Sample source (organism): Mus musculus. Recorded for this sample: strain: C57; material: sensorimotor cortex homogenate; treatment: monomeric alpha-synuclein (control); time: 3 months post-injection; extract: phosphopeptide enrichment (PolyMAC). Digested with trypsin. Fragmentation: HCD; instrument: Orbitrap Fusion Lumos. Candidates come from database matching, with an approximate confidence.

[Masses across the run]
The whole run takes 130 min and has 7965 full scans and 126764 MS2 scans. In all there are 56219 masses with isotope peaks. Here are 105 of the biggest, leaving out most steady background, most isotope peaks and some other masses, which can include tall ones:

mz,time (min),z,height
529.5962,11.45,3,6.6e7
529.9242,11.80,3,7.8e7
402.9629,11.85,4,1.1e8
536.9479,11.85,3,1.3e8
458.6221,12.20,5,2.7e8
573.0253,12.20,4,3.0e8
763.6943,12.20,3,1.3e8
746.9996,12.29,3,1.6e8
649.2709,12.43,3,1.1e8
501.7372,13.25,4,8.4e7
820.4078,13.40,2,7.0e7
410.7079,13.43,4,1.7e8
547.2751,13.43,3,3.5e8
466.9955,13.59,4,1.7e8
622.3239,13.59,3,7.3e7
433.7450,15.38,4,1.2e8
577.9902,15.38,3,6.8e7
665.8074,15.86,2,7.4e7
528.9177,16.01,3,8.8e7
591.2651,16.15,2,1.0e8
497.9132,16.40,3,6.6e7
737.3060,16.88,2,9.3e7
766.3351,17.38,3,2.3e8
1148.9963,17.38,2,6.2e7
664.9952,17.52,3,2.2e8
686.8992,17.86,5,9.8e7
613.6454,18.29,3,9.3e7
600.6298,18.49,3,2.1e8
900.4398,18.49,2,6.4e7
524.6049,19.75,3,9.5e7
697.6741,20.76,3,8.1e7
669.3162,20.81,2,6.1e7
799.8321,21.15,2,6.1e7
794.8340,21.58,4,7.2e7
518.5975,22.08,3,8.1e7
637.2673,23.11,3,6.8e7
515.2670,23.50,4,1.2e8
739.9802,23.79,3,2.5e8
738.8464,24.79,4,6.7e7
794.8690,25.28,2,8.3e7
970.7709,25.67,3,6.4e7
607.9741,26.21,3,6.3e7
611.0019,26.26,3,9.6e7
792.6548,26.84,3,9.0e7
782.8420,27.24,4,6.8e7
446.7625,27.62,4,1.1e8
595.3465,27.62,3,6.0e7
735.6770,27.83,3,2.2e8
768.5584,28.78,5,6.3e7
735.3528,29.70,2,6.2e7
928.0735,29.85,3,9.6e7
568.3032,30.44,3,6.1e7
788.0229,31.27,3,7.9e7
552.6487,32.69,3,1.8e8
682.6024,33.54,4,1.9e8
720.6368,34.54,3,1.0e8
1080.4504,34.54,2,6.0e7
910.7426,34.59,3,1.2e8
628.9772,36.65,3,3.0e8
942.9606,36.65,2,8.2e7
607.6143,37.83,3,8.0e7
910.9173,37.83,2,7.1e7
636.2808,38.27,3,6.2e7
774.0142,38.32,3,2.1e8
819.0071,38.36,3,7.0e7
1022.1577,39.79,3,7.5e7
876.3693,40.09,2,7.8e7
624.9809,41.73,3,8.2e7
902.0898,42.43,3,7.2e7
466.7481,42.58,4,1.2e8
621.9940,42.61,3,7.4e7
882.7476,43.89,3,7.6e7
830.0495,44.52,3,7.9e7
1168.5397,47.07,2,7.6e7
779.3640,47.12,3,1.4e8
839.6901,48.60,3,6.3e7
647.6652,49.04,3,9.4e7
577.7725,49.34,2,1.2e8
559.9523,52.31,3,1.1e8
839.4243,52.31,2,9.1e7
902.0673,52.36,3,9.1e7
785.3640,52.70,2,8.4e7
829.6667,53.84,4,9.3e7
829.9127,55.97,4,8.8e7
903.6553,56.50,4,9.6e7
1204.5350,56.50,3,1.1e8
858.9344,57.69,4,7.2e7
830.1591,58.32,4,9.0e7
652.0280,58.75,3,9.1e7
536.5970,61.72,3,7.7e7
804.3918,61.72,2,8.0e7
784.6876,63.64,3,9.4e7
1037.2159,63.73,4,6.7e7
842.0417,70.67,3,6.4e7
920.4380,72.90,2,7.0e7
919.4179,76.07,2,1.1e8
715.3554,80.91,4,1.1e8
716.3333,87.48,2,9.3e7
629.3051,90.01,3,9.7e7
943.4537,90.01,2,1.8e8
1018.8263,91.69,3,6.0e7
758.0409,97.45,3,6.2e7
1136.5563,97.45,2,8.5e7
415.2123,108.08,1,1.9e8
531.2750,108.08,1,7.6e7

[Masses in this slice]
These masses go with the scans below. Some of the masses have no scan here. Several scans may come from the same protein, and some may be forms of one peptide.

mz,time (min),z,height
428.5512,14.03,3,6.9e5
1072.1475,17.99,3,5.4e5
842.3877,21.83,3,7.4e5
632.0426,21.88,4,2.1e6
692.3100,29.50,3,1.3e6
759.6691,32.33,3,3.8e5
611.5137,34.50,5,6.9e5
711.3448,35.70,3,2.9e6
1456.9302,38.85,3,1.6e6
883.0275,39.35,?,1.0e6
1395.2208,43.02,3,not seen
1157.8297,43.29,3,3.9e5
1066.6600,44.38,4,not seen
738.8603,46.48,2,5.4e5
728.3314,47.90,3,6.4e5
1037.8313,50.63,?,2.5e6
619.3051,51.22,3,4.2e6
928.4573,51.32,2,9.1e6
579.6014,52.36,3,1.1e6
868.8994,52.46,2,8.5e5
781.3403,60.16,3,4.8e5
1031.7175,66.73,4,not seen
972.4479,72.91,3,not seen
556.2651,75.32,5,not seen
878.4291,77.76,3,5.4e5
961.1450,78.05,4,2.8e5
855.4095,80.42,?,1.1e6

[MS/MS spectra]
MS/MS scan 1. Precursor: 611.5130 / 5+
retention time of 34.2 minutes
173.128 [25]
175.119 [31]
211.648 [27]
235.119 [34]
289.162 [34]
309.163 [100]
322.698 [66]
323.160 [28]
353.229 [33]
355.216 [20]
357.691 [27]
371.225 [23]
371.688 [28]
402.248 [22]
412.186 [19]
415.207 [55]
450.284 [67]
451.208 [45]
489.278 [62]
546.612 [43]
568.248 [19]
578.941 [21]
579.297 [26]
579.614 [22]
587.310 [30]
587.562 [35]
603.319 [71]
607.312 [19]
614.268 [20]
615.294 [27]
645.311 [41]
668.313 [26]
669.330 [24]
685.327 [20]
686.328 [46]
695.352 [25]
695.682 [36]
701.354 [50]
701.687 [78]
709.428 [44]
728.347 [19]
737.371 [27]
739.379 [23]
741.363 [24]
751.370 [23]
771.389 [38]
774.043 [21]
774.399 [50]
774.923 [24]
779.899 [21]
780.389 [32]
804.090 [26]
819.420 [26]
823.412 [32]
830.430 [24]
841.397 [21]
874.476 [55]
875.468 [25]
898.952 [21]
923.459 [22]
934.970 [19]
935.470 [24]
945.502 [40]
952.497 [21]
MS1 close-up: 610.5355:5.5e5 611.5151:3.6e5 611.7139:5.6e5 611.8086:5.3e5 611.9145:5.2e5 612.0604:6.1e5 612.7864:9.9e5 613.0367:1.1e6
Likeliest peptide: LRT[Phospho]PPPPLPHAHTPNQHHAASINSLNR [99%]
Peak annotations: 701.687 (y19(3+) isotope); 603.319 (y5); 450.284 (b4-H3PO4); 322.698 (b6-H3PO4(2+)); 489.278 (y4); 874.476 (y8); 701.354 (y19(3+)); 451.208 (b3); 645.311 (b5); 945.502 (y9); 771.389 (y21(3+)); 289.162 (y2); 235.119 (PH internal); 353.229 (b3-H3PO4); 175.119 (y1); 323.160 (b5(2+)); 371.688 (b6(2+)); 935.470 (b8-NH3); 830.430 (y15(2+)); 739.379 (b13-H2O(2+)); 371.225 (b7-H3PO4(2+)); 402.248 (y3); 898.952 (y16(2+)); 779.899 (y14(2+)); 952.497 (b8)

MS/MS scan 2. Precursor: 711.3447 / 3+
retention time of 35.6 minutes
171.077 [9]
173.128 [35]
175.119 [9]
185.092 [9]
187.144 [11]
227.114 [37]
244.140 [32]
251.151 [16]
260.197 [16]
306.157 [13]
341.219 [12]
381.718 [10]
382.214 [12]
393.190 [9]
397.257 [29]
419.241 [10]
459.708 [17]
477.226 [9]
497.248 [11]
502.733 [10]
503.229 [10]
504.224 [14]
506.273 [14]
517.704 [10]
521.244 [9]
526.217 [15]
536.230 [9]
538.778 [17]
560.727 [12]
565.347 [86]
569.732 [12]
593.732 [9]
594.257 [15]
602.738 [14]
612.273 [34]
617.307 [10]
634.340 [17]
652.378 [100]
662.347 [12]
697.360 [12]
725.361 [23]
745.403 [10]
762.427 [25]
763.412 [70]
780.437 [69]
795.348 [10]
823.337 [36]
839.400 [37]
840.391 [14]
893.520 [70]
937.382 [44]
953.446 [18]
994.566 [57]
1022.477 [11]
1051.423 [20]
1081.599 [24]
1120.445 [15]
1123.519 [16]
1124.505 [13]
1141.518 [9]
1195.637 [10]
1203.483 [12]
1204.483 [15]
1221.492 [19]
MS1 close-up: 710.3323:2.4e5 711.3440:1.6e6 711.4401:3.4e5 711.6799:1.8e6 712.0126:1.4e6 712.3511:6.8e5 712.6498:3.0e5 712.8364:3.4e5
Likeliest peptide: SRPSS[Phospho]DLNNSTLQSPAHLK [60%]; or SRPS[Phospho]SDLNNSTLQSPAHLK [35%]
The site of the modification is ambiguous.
Peak annotations (first sequence): 652.378 (y6); 565.347 (y5); 893.520 (y8); 763.412 (y7-NH3); 780.437 (y7); 994.566 (y9); 937.382 (b8); 839.400 (b8-H3PO4); 227.114 (b2-NH3); 823.337 (b7); 612.273 (b6-H3PO4); 244.140 (b2); 397.257 (y3); 762.427 (y7-H2O); 1081.599 (y10); 725.361 (b7-H3PO4); 1051.423 (b9); 1221.492 (b11-H2O); 953.446 (b9-H3PO4); 260.197 (y2); 251.151 (HL internal); 1120.445 (b10-H2O); 526.217 (b9(2+)); 306.157 (PAH internal); 560.727 (b10-H2O(2+)); 569.732 (b10(2+)); 382.214 (y7-NH3(2+)); 497.248 (b5-H3PO4); 1195.637 (y11); 381.718 (y7-H2O(2+)); 517.704 (b9-NH3(2+)); 419.241 (PAHL internal); 393.190 (SPAH internal); 1141.518 (b11-H3PO4); 477.226 (b9-H3PO4(2+)); 185.092 (PS internal)

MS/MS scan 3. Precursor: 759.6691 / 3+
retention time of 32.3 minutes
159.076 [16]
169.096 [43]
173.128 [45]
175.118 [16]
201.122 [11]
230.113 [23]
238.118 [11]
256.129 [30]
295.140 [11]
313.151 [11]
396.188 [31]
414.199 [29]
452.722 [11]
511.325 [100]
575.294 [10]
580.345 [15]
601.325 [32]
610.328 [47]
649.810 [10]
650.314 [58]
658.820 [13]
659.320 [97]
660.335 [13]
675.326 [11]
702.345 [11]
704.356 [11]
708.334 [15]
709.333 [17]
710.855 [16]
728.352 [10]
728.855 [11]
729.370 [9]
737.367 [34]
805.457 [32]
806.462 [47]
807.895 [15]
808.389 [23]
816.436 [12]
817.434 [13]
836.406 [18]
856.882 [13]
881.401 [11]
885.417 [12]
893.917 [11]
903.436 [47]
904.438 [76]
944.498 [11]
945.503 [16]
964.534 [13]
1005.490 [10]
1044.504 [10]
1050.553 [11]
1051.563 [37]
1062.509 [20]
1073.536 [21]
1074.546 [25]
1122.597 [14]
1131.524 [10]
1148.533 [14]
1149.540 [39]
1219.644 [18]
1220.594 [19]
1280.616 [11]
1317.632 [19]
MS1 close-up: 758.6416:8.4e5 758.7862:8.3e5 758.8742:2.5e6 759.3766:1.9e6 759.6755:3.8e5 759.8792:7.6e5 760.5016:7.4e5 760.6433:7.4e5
Likeliest peptide: SAAYNGPPAS[Phospho]PSHETGAFAHAR via the M+1 peak [25%]
Peak annotations: 601.325 (y5); 230.113 (b3); 808.389 (y16-H3PO4(2+) isotope); 836.406 (y17-H3PO4(2+)); 175.118 (y1); 159.076 (b2); 807.895 (y16-H3PO4(2+)); 856.882 (y16(2+)); 1280.616 (y12); 675.326 (y13-H3PO4(2+)); 729.370 (y7)

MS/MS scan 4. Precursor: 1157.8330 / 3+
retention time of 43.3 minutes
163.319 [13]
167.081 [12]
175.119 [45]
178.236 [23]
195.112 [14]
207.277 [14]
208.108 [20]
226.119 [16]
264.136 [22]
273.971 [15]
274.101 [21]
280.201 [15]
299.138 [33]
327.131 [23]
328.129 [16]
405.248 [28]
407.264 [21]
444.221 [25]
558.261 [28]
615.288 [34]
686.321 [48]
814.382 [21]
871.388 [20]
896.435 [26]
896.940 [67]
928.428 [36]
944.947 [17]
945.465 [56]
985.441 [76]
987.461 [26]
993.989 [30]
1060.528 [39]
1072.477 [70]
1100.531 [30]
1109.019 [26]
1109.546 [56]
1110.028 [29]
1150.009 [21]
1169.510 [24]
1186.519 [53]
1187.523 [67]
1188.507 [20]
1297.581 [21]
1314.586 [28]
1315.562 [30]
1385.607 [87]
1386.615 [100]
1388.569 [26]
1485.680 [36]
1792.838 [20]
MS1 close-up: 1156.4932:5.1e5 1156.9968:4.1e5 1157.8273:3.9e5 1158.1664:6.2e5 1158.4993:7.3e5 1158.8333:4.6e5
Likeliest peptide: YYSEGESAGGGSSSS[Phospho]PPPPLVAQNSGGGGAAGGGPGDR [30%]; or YYSEGES[Phospho]AGGGSSSSPPPPLVAQNSGGGGAAGGGPGDR [20%]; or YYS[Phospho]EGESAGGGSSSSPPPPLVAQNSGGGGAAGGGPGDR [15%]; or YYSEGESAGGGSSS[Phospho]SPPPPLVAQNSGGGGAAGGGPGDR [10%]
The site of the modification is ambiguous.
Peak annotations (first sequence): 1386.615 (y17 isotope); 1385.607 (y17); 985.441 (y13); 1072.477 (y14); 1187.523 (y15 isotope); 1186.519 (y15); 686.321 (y8); 175.119 (y1); 928.428 (y12); 615.288 (y7); 299.138 (a2); 558.261 (y6); 405.248 (PPPL internal); 1314.586 (y16); 896.435 (y21(2+)); 444.221 (y4); 1169.510 (y15-NH3); 327.131 (b2); 407.264 (PPLV internal); 814.382 (y10); 274.101 (SEG internal); 871.388 (y11); 195.112 (PP internal)

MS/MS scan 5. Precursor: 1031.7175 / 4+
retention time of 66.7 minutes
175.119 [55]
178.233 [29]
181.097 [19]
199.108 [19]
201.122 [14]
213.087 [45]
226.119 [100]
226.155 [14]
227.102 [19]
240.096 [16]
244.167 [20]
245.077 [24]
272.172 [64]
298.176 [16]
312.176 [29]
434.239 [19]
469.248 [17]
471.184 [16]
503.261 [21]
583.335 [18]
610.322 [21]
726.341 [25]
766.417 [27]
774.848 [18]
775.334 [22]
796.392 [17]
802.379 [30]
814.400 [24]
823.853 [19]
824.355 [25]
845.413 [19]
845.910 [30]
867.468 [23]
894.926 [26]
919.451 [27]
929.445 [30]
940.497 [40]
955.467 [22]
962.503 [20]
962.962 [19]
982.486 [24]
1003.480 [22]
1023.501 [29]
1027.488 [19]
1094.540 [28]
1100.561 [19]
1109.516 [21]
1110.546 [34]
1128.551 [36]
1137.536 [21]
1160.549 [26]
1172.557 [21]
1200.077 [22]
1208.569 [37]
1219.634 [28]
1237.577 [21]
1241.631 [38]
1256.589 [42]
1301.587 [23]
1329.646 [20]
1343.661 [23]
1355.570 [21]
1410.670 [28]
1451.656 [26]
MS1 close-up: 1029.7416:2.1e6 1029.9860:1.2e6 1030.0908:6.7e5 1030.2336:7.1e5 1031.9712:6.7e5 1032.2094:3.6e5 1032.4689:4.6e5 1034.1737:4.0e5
Likeliest peptide: RPPSQSLTSSSLSSPDIFDS[Phospho]PS[Phospho]PEEDKEEHISLAHR via the M+1 peak [45%]; or RPPSQSLTSSSLSS[Phospho]PDIFDS[Phospho]PSPEEDKEEHISLAHR via the M+1 peak [15%]; or RPPSQSLTSSSLSS[Phospho]PDIFDSPS[Phospho]PEEDKEEHISLAHR via the M+1 peak [15%]
The site of the modification is ambiguous.
Peak annotations (first sequence): 175.119 (y1); 1241.631 (b12); 1128.551 (b11); 1110.546 (b11-H2O); 845.910 (y14(2+) isotope); 1023.501 (b10-H2O); 312.176 (y2); 1219.634 (y10); 766.417 (b7); 814.400 (b16(2+)); 867.468 (b8); 610.322 (y10(2+)); 962.503 (y8); 845.413 (y14(2+)); 1100.561 (a11); 434.239 (b8(2+)); 583.335 (y5); 469.248 (b9-NH3(2+))

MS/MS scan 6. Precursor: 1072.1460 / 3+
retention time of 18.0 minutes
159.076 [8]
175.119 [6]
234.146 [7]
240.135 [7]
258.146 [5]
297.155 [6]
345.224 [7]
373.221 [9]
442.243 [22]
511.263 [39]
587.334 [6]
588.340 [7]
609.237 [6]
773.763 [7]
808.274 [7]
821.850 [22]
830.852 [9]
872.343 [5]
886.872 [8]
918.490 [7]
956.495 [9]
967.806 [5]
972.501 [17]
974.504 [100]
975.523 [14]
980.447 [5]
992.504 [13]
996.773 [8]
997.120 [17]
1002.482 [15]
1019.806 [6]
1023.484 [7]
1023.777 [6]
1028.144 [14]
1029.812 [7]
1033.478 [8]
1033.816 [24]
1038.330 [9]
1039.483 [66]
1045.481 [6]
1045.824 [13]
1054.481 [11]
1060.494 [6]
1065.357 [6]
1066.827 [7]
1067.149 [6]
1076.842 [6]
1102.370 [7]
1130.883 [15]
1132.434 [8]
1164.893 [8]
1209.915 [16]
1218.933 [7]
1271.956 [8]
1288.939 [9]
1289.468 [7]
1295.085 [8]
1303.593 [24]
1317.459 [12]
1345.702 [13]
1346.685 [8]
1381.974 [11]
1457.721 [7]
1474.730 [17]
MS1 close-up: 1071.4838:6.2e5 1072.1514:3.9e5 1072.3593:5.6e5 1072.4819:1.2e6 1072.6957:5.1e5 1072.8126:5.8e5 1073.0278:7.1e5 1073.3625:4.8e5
Likeliest peptide: GLRDS[Phospho]PSSSEDREEDEPSSRPVTSQTASK [90%]
Peak annotations: 1039.483 (parent-H3PO4(3+)); 511.263 (b5-H3PO4); 1303.593 (y24(2+)); 442.243 (b4); 821.850 (b15-H3PO4(2+)); 1474.730 (y14); 1002.482 (y18(2+)); 1345.702 (y13); 1295.085 (y24-NH3(2+)); 918.490 (y9); 234.146 (y2); 1457.721 (y14-NH3); 609.237 (b5)

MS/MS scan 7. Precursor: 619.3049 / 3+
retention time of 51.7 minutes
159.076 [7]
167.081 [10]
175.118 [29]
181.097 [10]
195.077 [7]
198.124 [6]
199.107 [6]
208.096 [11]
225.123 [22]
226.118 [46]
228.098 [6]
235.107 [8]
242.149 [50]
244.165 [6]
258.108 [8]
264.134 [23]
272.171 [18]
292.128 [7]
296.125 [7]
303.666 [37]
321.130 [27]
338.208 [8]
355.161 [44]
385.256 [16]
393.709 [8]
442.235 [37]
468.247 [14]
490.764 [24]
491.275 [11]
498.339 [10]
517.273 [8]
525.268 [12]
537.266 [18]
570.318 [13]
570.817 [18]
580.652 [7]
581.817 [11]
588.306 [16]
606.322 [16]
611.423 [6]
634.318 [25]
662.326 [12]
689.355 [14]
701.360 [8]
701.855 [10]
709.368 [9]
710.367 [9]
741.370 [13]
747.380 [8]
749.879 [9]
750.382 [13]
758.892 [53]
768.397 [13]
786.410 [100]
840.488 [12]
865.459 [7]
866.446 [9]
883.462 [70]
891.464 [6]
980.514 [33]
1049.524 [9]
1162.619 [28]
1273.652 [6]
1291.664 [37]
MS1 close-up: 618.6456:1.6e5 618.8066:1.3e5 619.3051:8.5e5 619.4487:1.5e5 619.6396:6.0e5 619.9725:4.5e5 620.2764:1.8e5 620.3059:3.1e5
Likeliest peptide: LQPQEIS[Phospho]PPPTANLDR [99%]
Peak annotations: 786.410 (y7); 883.462 (y8); 758.892 (y14-H3PO4(2+)); 242.149 (b2); 226.118 (QP internal); 355.161 (PQE internal); 442.235 (y8(2+)); 1291.664 (y12-H3PO4); 980.514 (y9); 175.118 (y1); 1162.619 (y11-H3PO4); 490.764 (y9(2+)); 225.123 (b2-NH3); 588.306 (y5); 468.247 (PQEI internal); 689.355 (y6); 768.397 (y7-H2O); 525.268 (y10-H3PO4(2+)); 581.817 (y11-H3PO4(2+)); 181.097 (PT-H2O internal); 710.367 (y13-H3PO4(2+)); 866.446 (y8-NH3); 1049.524 (y10-H3PO4); 393.709 (y7(2+)); 517.273 (y4); 258.108 (QE internal); 865.459 (y8-H2O); 198.124 (QP-CO internal); 199.107 (PT internal)

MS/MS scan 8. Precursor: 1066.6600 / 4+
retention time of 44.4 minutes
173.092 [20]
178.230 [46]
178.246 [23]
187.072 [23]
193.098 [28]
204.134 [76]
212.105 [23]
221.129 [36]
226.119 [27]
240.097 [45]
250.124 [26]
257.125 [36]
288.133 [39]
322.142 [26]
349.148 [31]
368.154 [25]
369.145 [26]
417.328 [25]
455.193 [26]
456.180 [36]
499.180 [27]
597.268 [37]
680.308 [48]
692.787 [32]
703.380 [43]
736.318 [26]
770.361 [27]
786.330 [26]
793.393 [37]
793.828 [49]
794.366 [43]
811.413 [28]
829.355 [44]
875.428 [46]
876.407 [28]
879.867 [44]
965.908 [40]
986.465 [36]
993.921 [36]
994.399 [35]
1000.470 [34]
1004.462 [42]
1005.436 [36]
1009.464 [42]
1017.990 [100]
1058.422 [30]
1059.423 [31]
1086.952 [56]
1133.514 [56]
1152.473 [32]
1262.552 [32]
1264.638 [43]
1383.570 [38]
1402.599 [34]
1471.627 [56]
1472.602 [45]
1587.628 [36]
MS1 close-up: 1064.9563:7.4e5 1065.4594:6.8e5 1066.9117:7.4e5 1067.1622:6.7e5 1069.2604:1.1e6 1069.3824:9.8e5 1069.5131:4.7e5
Likeliest peptide: no reliable match

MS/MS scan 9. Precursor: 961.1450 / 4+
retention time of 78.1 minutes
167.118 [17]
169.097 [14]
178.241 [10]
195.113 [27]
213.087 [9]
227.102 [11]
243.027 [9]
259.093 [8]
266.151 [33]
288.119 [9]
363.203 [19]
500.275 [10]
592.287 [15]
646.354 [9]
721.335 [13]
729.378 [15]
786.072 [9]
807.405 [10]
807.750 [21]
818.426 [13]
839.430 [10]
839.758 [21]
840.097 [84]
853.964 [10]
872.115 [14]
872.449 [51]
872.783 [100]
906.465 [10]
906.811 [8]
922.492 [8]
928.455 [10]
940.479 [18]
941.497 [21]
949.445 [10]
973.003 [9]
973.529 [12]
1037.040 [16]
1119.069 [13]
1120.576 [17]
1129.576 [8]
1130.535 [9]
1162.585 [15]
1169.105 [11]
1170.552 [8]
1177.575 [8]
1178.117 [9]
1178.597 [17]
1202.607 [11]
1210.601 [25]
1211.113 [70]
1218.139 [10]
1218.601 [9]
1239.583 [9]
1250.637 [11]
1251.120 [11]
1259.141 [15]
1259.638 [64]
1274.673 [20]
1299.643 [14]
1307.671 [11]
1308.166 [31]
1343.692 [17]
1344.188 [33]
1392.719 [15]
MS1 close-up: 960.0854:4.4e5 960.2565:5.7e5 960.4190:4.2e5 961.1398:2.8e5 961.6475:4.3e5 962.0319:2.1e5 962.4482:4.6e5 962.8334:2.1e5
Likeliest peptide: VTDALPEPEPAGAMAAS[Phospho]EEGEEEEDEEDLEAMQSR [60%]
Peak annotations: 592.287 (y5); 721.335 (y6); 949.445 (y8); 500.275 (b5); 1177.575 (b12)

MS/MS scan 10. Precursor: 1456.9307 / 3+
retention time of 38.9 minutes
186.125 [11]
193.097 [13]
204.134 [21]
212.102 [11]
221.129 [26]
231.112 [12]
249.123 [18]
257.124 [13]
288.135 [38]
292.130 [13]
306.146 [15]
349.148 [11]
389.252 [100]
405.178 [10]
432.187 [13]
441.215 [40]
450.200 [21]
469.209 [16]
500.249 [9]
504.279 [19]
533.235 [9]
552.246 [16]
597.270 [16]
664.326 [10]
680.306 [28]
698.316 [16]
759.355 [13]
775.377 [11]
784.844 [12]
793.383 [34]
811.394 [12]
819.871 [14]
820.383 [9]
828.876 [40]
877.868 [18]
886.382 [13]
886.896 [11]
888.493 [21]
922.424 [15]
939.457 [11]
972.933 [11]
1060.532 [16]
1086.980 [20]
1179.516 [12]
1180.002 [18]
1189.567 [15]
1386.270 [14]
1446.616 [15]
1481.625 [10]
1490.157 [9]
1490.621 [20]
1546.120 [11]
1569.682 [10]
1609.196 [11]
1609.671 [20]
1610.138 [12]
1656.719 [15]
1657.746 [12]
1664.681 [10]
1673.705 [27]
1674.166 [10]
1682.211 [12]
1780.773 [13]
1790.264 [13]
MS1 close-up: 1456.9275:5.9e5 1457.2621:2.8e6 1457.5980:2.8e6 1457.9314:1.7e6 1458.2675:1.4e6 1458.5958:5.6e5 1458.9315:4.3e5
Likeliest peptide: FTGYQTIQQQSSSETEGEGGNTADAS[Phospho]S[Phospho]EEEGDRVEDGKGK [50%]
Peak annotations: 389.252 (y4); 441.215 (a4); 288.135 (b3-H2O); 793.383 (b7-H2O); 680.306 (b6-H2O); 221.129 (a2); 204.134 (y2); 888.493 (y8); 450.200 (TGYQ internal); 504.279 (y5); 877.868 (y16-H3PO4(2+)); 249.123 (b2); 698.316 (b6); 469.209 (b4); 597.270 (b5); 1060.532 (y10); 922.424 (b8-NH3); 306.146 (b3); 292.130 (YQ internal); 257.124 (QQ internal); 811.394 (b7); 231.112 (b2-H2O); 939.457 (b8); 186.125 (y2-H2O); 349.148 (GYQ internal); 500.249 (DRVE internal)

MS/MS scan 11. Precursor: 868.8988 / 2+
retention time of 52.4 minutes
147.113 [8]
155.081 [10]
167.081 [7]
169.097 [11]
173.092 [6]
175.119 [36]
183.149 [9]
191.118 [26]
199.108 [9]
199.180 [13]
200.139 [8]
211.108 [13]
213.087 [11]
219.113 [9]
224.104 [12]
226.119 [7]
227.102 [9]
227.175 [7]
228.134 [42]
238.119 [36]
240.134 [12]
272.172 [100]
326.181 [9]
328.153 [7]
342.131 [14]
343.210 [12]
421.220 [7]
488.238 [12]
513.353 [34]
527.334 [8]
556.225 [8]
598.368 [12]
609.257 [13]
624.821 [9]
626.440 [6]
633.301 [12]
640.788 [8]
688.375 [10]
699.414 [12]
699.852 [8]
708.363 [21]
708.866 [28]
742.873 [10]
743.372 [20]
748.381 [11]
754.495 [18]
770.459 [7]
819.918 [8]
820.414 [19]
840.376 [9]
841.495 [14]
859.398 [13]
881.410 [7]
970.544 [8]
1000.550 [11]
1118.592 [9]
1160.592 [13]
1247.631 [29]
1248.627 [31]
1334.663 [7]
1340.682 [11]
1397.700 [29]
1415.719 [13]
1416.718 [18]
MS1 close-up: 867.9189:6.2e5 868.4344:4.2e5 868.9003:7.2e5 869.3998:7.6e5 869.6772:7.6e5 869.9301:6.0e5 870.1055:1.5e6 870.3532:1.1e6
Likeliest peptide: GPS[Phospho]PASC[Carbamidomethyl]MDQLPIKR [99%]
Peak annotations: 175.119 (y1); 513.353 (y4); 1248.627 (y10 isotope); 1397.700 (y12-H2O); 1247.631 (y10); 708.866 (y12(2+) isotope); 708.363 (y12(2+)); 1416.718 (y12 isotope); 754.495 (y6); 1415.719 (y12); 1160.592 (y9); 224.104 (b3-H3PO4); 1000.550 (y8); 155.081 (b2); 742.873 (y13-H3PO4(2+)); 840.376 (y14(2+)); 819.918 (parent-H3PO4(2+)); 699.852 (y12-NH3(2+)); 626.440 (y5)

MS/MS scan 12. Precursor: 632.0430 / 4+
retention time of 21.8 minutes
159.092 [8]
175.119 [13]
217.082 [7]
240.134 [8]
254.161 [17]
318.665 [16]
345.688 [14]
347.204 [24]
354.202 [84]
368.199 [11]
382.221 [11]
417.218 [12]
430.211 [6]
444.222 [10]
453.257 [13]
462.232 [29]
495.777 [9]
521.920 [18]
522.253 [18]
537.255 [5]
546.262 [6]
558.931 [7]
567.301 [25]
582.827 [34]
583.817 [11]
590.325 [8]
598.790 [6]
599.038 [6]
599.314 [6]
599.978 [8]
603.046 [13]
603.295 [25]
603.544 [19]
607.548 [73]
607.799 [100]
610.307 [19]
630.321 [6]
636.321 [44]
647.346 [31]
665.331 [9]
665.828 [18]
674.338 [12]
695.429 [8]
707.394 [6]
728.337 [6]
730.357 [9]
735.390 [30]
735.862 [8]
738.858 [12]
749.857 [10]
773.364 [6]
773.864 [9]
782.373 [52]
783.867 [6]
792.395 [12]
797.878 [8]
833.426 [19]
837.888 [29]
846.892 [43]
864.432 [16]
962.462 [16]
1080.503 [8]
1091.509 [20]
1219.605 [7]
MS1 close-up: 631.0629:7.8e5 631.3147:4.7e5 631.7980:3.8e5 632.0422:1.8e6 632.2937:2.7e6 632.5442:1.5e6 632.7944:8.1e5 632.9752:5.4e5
Likeliest peptide: RPQANS[Phospho]VESEQKEEWGKDTAR [99%]
Peak annotations: 607.799 (parent-H3PO4(4+) isotope); 607.548 (parent-H3PO4(4+)); 782.373 (y13(2+)); 636.321 (b6-H3PO4); 846.892 (y14(2+)); 647.346 (y6); 735.390 (b7-H3PO4); 837.888 (y14-H2O(2+)); 462.232 (y4); 567.301 (b5); 347.204 (y3); 1091.509 (y9); 833.426 (y7); 610.307 (y10(2+)); 522.253 (y13(3+) isotope); 665.828 (y11-NH3(2+)); 521.920 (y13(3+)); 254.161 (b2); 318.665 (b6-H3PO4(2+)); 864.432 (b8-H3PO4); 962.462 (y8); 175.119 (y1); 453.257 (b4); 417.218 (y7(2+)); 738.858 (y12(2+)); 674.338 (y11(2+)); 368.199 (b7-H3PO4(2+)); 382.221 (b3); 444.222 (y4-H2O); 665.331 (y11-H2O(2+)); 773.864 (y13-NH3(2+)); 590.325 (y5); 797.878 (b14-H3PO4(2+)); 1080.503 (b10-H3PO4); 159.092 (immonium W); 1219.605 (y10); 217.082 (ES internal); 630.321 (y6-NH3); 546.262 (y9(2+)); 773.364 (y13-H2O(2+)); 537.255 (y9-H2O(2+))

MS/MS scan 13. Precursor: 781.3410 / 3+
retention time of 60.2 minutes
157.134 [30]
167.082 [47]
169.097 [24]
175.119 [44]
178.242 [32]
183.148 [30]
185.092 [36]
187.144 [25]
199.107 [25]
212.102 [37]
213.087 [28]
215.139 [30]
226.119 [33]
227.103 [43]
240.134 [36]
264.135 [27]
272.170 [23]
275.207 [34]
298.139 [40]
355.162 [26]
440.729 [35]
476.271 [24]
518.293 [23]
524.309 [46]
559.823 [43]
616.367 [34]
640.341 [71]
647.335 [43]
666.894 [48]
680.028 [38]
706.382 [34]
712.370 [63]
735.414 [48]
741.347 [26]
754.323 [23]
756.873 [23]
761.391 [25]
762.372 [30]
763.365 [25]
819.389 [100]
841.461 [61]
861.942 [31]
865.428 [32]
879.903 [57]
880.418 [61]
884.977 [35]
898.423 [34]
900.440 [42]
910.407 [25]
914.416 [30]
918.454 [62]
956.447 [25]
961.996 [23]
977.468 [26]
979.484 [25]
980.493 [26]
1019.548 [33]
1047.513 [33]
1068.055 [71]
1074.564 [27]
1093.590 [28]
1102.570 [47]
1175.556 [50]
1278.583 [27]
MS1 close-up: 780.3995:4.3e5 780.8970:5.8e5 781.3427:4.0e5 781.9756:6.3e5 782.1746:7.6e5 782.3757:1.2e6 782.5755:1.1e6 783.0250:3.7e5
Likeliest peptide: DSLTS[Phospho]PEDELGAEVGDEAGDKK [85%]
Peak annotations: 819.389 (y8); 918.454 (y9); 879.903 (y17(2+)); 1175.556 (y12); 647.335 (y6); 900.440 (y9-H2O); 298.139 (b3-H2O); 275.207 (y2); 1047.513 (y10); 762.372 (y7); 914.416 (y18-H3PO4(2+)); 518.293 (y5)

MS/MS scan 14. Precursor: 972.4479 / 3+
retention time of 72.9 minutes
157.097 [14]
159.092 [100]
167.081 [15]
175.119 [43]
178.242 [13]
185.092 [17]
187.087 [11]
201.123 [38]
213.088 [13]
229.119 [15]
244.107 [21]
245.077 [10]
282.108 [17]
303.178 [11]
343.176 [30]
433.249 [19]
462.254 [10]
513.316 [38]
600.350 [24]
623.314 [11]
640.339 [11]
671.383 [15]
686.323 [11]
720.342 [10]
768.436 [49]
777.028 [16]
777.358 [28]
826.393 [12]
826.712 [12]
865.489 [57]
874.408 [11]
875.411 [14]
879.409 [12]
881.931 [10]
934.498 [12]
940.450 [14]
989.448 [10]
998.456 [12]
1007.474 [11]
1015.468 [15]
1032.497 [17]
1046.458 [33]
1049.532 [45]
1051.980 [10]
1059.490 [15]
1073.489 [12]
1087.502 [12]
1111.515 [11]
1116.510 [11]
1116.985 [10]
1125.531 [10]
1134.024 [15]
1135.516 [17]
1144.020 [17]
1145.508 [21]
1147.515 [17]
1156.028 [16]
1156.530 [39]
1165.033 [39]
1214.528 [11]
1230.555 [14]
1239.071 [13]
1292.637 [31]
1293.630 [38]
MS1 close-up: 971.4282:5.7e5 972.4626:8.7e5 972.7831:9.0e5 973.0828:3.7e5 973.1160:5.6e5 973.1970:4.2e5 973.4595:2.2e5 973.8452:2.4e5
Likeliest peptide: EVSPYFKN[Deamidated]SAGGTSVGWDS[Phospho]PPASPLQR [70%]; or EVSPYFKNSAGGTSVGWDS[Phospho]PPASPLQR via the M+1 peak [15%]
The extra dalton could be deamidation or an isotope peak.
Peak annotations (first sequence): 159.092 (immonium W); 865.489 (y8); 768.436 (y7); 1049.532 (y10-H3PO4); 175.119 (y1); 1293.630 (y12-H3PO4 isotope); 513.316 (y4); 201.123 (a2); 1292.637 (y12-H3PO4); 343.176 (VGW internal); 600.350 (y5); 244.107 (GW internal); 433.249 (y8(2+)); 1147.515 (y10); 185.092 (SP internal); 1032.497 (y9); 671.383 (y6); 167.081 (SP-H2O internal); 1015.468 (y9-NH3); 229.119 (b2); 157.097 (VG internal); 303.178 (y2)

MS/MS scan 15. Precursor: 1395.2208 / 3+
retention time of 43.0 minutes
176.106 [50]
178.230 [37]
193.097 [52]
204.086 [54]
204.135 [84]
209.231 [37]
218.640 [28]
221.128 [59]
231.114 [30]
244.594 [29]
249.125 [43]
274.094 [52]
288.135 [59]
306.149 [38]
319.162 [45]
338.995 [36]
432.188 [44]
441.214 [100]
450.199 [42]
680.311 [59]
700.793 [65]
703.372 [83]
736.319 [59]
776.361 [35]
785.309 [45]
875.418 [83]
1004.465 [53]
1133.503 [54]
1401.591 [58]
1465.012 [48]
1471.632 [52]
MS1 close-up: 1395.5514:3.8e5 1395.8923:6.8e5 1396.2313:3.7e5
Likeliest peptide: none found

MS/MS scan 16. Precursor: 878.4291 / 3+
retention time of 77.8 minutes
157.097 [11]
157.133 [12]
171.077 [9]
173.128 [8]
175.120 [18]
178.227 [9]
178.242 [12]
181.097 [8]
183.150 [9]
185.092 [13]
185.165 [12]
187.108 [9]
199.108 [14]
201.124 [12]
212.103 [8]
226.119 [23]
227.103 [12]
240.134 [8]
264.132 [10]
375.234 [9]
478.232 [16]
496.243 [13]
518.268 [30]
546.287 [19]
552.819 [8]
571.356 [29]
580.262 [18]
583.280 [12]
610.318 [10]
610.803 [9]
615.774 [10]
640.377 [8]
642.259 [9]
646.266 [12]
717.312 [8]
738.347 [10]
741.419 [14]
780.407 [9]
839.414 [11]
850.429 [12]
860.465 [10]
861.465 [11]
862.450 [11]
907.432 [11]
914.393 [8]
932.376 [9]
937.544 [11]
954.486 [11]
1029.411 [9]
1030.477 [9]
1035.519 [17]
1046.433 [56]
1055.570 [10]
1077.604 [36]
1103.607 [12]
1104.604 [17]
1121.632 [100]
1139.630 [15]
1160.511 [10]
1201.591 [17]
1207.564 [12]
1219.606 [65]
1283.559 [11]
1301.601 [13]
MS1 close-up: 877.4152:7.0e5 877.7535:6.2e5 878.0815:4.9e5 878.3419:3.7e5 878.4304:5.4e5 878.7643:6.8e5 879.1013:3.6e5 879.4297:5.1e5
Likeliest peptide: EPTSVSDSENIAAIPSPVTS[Phospho]PVLSR [90%]
Peak annotations: 1121.632 (y11-H3PO4); 1219.606 (y11); 1046.433 (b10); 518.268 (y9(2+)); 571.356 (y5); 175.120 (y1); 1201.591 (y11-H2O); 1035.519 (y9); 199.108 (a2); 741.419 (y7-H3PO4); 496.243 (b5-H2O); 1301.601 (b13); 185.092 (PS internal); 583.280 (b6-H2O); 201.124 (VT internal); 227.103 (b2); 937.544 (y9-H3PO4); 157.097 (PS-CO internal); 1283.559 (b13-H2O); 839.414 (y7); 738.347 (y6); 610.318 (y11(2+)); 187.108 (SV internal); 932.376 (b9); 1029.411 (b10-NH3); 375.234 (y3); 640.377 (y6-H3PO4); 173.128 (VT-CO internal)

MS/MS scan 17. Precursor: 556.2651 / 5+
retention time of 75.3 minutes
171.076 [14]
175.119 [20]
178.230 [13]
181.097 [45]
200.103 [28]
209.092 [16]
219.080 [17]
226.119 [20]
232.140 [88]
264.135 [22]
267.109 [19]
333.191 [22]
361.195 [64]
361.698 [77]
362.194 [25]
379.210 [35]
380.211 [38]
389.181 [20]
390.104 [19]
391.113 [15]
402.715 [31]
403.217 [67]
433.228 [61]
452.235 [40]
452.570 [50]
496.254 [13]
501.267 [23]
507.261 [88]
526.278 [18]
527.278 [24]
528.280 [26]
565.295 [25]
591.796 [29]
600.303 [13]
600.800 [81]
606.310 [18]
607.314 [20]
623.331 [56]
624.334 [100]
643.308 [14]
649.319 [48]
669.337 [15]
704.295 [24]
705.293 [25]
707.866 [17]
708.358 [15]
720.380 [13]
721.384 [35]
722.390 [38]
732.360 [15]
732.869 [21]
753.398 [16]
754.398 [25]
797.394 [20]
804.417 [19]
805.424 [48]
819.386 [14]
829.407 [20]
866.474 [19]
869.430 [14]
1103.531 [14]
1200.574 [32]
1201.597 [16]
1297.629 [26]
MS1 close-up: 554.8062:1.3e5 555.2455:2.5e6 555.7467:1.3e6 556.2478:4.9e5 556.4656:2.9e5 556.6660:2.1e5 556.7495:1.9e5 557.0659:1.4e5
Likeliest peptide: GPAGAAAFLHEPPS[Phospho]PPPSFDHYLGHK [90%]
Peak annotations: 600.800 (y10(2+)); 649.319 (y11(2+)); 1200.574 (y10); 591.796 (y10-H2O(2+)); 1297.629 (y11); 754.398 (y6); 829.407 (y15-H3PO4(2+)); 226.119 (b3); 732.360 (y13-H3PO4(2+)); 1103.531 (y9); 643.308 (b8); 869.430 (y7); 600.303 (y5-NH3); 496.254 (b7)

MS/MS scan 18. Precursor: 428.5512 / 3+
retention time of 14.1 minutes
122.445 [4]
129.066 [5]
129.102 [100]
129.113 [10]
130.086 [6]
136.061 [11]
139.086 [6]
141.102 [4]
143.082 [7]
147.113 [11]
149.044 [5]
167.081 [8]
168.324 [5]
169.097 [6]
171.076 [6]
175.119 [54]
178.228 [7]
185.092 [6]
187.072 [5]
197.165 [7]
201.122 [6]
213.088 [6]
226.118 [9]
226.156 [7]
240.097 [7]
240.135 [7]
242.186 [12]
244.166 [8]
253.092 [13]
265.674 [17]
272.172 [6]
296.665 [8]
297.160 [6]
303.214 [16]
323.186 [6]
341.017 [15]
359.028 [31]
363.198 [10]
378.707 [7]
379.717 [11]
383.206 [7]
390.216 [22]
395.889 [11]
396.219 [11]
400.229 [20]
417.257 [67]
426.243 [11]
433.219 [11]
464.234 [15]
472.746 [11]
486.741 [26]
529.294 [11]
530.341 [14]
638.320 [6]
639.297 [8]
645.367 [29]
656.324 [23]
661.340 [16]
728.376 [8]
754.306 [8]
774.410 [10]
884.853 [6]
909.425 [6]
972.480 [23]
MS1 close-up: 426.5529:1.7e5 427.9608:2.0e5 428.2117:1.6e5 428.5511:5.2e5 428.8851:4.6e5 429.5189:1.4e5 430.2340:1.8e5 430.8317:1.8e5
Likeliest peptide: KIS[Phospho]TEDINKR [75%]; or KIST[Phospho]EDINKR [20%]
The site of the modification is ambiguous.
Peak annotations (first sequence): 417.257 (y3); 175.119 (y1); 645.367 (y5); 656.324 (b6-H3PO4); 400.229 (y3-NH3); 265.674 (y4(2+)); 303.214 (y2); 530.341 (y4); 242.186 (b2); 395.889 (parent-H3PO4(3+)); 472.746 (y8-H3PO4(2+)); 129.113 (immonium R); 774.410 (y6); 754.306 (b6); 378.707 (y6-H2O(2+)); 323.186 (y5(2+))

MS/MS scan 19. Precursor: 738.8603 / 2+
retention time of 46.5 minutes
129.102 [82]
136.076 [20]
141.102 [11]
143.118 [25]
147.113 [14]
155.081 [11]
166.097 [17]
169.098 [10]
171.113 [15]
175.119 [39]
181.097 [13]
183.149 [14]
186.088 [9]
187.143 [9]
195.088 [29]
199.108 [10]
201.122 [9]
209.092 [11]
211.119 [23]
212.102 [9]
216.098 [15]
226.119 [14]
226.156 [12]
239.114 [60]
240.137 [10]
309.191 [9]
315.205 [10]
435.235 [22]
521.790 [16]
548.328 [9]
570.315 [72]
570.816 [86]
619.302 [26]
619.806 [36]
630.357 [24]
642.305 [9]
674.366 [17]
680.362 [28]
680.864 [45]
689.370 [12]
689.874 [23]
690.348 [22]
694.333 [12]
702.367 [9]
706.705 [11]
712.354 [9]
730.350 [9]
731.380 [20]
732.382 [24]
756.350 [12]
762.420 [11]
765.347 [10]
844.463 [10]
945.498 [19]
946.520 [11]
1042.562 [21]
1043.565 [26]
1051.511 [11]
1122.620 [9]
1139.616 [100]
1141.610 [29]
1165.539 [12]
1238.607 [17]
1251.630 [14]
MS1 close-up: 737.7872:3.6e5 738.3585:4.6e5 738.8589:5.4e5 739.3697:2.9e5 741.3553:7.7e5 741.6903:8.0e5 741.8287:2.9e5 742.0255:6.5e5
Likeliest peptide: unassigned

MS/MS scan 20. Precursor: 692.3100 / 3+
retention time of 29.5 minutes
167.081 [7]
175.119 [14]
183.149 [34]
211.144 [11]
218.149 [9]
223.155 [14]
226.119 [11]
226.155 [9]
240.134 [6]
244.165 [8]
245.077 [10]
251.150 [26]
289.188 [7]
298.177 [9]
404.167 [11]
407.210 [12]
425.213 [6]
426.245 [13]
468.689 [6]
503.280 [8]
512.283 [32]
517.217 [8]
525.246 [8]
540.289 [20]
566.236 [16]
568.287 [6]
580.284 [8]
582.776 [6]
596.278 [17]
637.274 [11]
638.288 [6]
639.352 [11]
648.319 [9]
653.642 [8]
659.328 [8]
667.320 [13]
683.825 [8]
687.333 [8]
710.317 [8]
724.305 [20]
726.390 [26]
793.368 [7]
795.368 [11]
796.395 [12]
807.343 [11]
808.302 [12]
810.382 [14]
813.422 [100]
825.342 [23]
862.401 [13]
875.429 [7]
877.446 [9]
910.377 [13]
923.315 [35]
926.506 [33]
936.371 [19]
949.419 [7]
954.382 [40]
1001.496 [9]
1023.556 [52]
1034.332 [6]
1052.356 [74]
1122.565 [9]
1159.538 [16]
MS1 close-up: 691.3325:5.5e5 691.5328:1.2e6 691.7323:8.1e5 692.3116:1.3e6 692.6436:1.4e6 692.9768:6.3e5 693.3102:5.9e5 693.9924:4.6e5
Likeliest peptide: HLSSTS[Phospho]DDEPLSSVNHAAK [40%]; or HLSST[Phospho]SDDEPLSSVNHAAK [35%]; or HLS[Phospho]STSDDEPLSSVNHAAK [15%]; or HLSS[Phospho]TSDDEPLSSVNHAAK [10%]
The site of the modification is ambiguous.
Peak annotations (first sequence): 813.422 (y8); 1052.356 (b9); 1023.556 (y10); 954.382 (b9-H3PO4); 923.315 (b8); 183.149 (PL-CO internal); 926.506 (y9); 512.283 (y10(2+)); 251.150 (b2); 726.390 (y7); 825.342 (b15(2+)); 540.289 (y5); 223.155 (a2); 426.245 (y4); 796.395 (y8-NH3); 407.210 (y8(2+)); 211.144 (PL internal); 639.352 (y6); 245.077 (DE internal); 218.149 (y2); 298.177 (PLS internal); 503.280 (y10-H2O(2+)); 710.317 (b7-H3PO4); 289.188 (y3); 568.287 (y11-NH3(2+)); 425.213 (b4)

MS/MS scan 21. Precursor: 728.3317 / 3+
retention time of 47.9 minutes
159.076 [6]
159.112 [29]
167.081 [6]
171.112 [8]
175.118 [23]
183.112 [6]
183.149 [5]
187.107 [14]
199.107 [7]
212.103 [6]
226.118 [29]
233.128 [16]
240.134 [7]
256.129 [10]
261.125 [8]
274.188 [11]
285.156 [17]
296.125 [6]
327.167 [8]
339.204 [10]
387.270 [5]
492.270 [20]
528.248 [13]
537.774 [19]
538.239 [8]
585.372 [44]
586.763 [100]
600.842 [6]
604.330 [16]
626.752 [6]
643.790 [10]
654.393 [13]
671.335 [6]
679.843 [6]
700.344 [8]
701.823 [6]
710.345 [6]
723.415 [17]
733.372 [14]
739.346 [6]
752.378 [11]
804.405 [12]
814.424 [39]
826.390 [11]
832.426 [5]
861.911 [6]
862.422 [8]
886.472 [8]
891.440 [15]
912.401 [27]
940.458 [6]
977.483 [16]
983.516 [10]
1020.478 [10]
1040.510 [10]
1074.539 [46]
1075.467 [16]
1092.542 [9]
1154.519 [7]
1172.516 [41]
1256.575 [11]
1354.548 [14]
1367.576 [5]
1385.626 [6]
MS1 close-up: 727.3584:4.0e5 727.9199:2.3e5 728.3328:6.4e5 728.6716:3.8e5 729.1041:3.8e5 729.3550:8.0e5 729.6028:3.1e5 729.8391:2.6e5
Likeliest peptide: SVSAPQISS[Phospho]PEESAEGADTIK [70%]; or SVSAPQIS[Phospho]SPEESAEGADTIK [15%]
The site of the modification is ambiguous.
Peak annotations (first sequence): 159.112 (a2); 604.330 (y6); 891.440 (y9); 187.107 (b2); 733.372 (y7); 804.405 (y8); 256.129 (b3-H2O); 1020.478 (y10); 327.167 (b4-H2O); 701.823 (y14-H3PO4(2+))

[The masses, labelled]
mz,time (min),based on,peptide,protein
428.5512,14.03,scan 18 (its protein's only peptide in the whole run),KIS[Phospho]TEDINKR (site uncertain),Cdk16 (rests on one peptide)
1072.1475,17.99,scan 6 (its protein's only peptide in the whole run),GLRDS[Phospho]PSSSEDREEDEPSSRPVTSQTASK,Tor1aip1 (rests on one peptide)
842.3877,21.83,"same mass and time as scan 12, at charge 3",RPQANS[Phospho]VESEQKEEWGKDTAR,Mark1
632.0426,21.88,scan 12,RPQANS[Phospho]VESEQKEEWGKDTAR,Mark1
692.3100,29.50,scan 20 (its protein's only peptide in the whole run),HLSSTS[Phospho]DDEPLSSVNHAAK (site uncertain),Cmtr1 (rests on one peptide)
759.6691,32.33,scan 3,SAAYNGPPAS[Phospho]PSHETGAFAHAR via the M+1 peak (only a guess),"Mark1, if the peptide is right"
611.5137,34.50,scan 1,LRT[Phospho]PPPPLPHAHTPNQHHAASINSLNR,Tenm4
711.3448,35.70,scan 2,SRPSS[Phospho]DLNNSTLQSPAHLK (site uncertain),Mark1
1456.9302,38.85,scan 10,FTGYQTIQQQSSSETEGEGGNTADAS[Phospho]S[Phospho]EEEGDRVEDGKGK (uncertain),"Hdgfl3, if the peptide is right"
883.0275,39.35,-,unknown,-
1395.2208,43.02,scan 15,unknown,-
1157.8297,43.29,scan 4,YYSEGESAGGGSSSS[Phospho]PPPPLVAQNSGGGGAAGGGPGDR (only a guess),"Ddhd1, if the peptide is right"
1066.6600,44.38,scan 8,unknown,-
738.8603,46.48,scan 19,unknown,-
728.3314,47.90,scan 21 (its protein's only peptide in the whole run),SVSAPQISS[Phospho]PEESAEGADTIK (site uncertain),Fam135b (rests on one peptide)
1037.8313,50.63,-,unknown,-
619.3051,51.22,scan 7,LQPQEIS[Phospho]PPPTANLDR,Ptk2
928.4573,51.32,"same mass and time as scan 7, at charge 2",LQPQEIS[Phospho]PPPTANLDR,Ptk2
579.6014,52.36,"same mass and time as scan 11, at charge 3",GPS[Phospho]PASC[Carbamidomethyl]MDQLPIKR,Syt11
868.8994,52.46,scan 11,GPS[Phospho]PASC[Carbamidomethyl]MDQLPIKR,Syt11
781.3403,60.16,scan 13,DSLTS[Phospho]PEDELGAEVGDEAGDKK,Fam171a2
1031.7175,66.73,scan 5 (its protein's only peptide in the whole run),RPPSQSLTSSSLSSPDIFDS[Phospho]PS[Phospho]PEEDKEEHISLAHR via the M+1 peak (only a guess),"Sh3kbp1, if the peptide is right (rests on one peptide)"
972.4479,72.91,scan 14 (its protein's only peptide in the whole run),EVSPYFKN[Deamidated]SAGGTSVGWDS[Phospho]PPASPLQR (uncertain),Snta1 (rests on one peptide)
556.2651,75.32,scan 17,GPAGAAAFLHEPPS[Phospho]PPPSFDHYLGHK,Fam171a2
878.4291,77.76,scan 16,EPTSVSDSENIAAIPSPVTS[Phospho]PVLSR,Ddhd1
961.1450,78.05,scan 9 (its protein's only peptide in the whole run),VTDALPEPEPAGAMAAS[Phospho]EEGEEEEDEEDLEAMQSR (uncertain),"Chmp3, if the peptide is right (rests on one peptide)"
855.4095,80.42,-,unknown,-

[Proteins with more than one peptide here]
- Scans 2 and 12: 2 peptides of Serine/threonine-protein kinase MARK1 (Mark1, Q8VHJ5). These scans cover residues 390-408 and 439-459 of its 795 residues. Scan 3 may belong here too.
- Scans 13 and 17: 2 peptides of Protein FAM171A2 (Fam171a2, A2A699). These scans cover residues 462-487 and 784-805 of its 822 residues.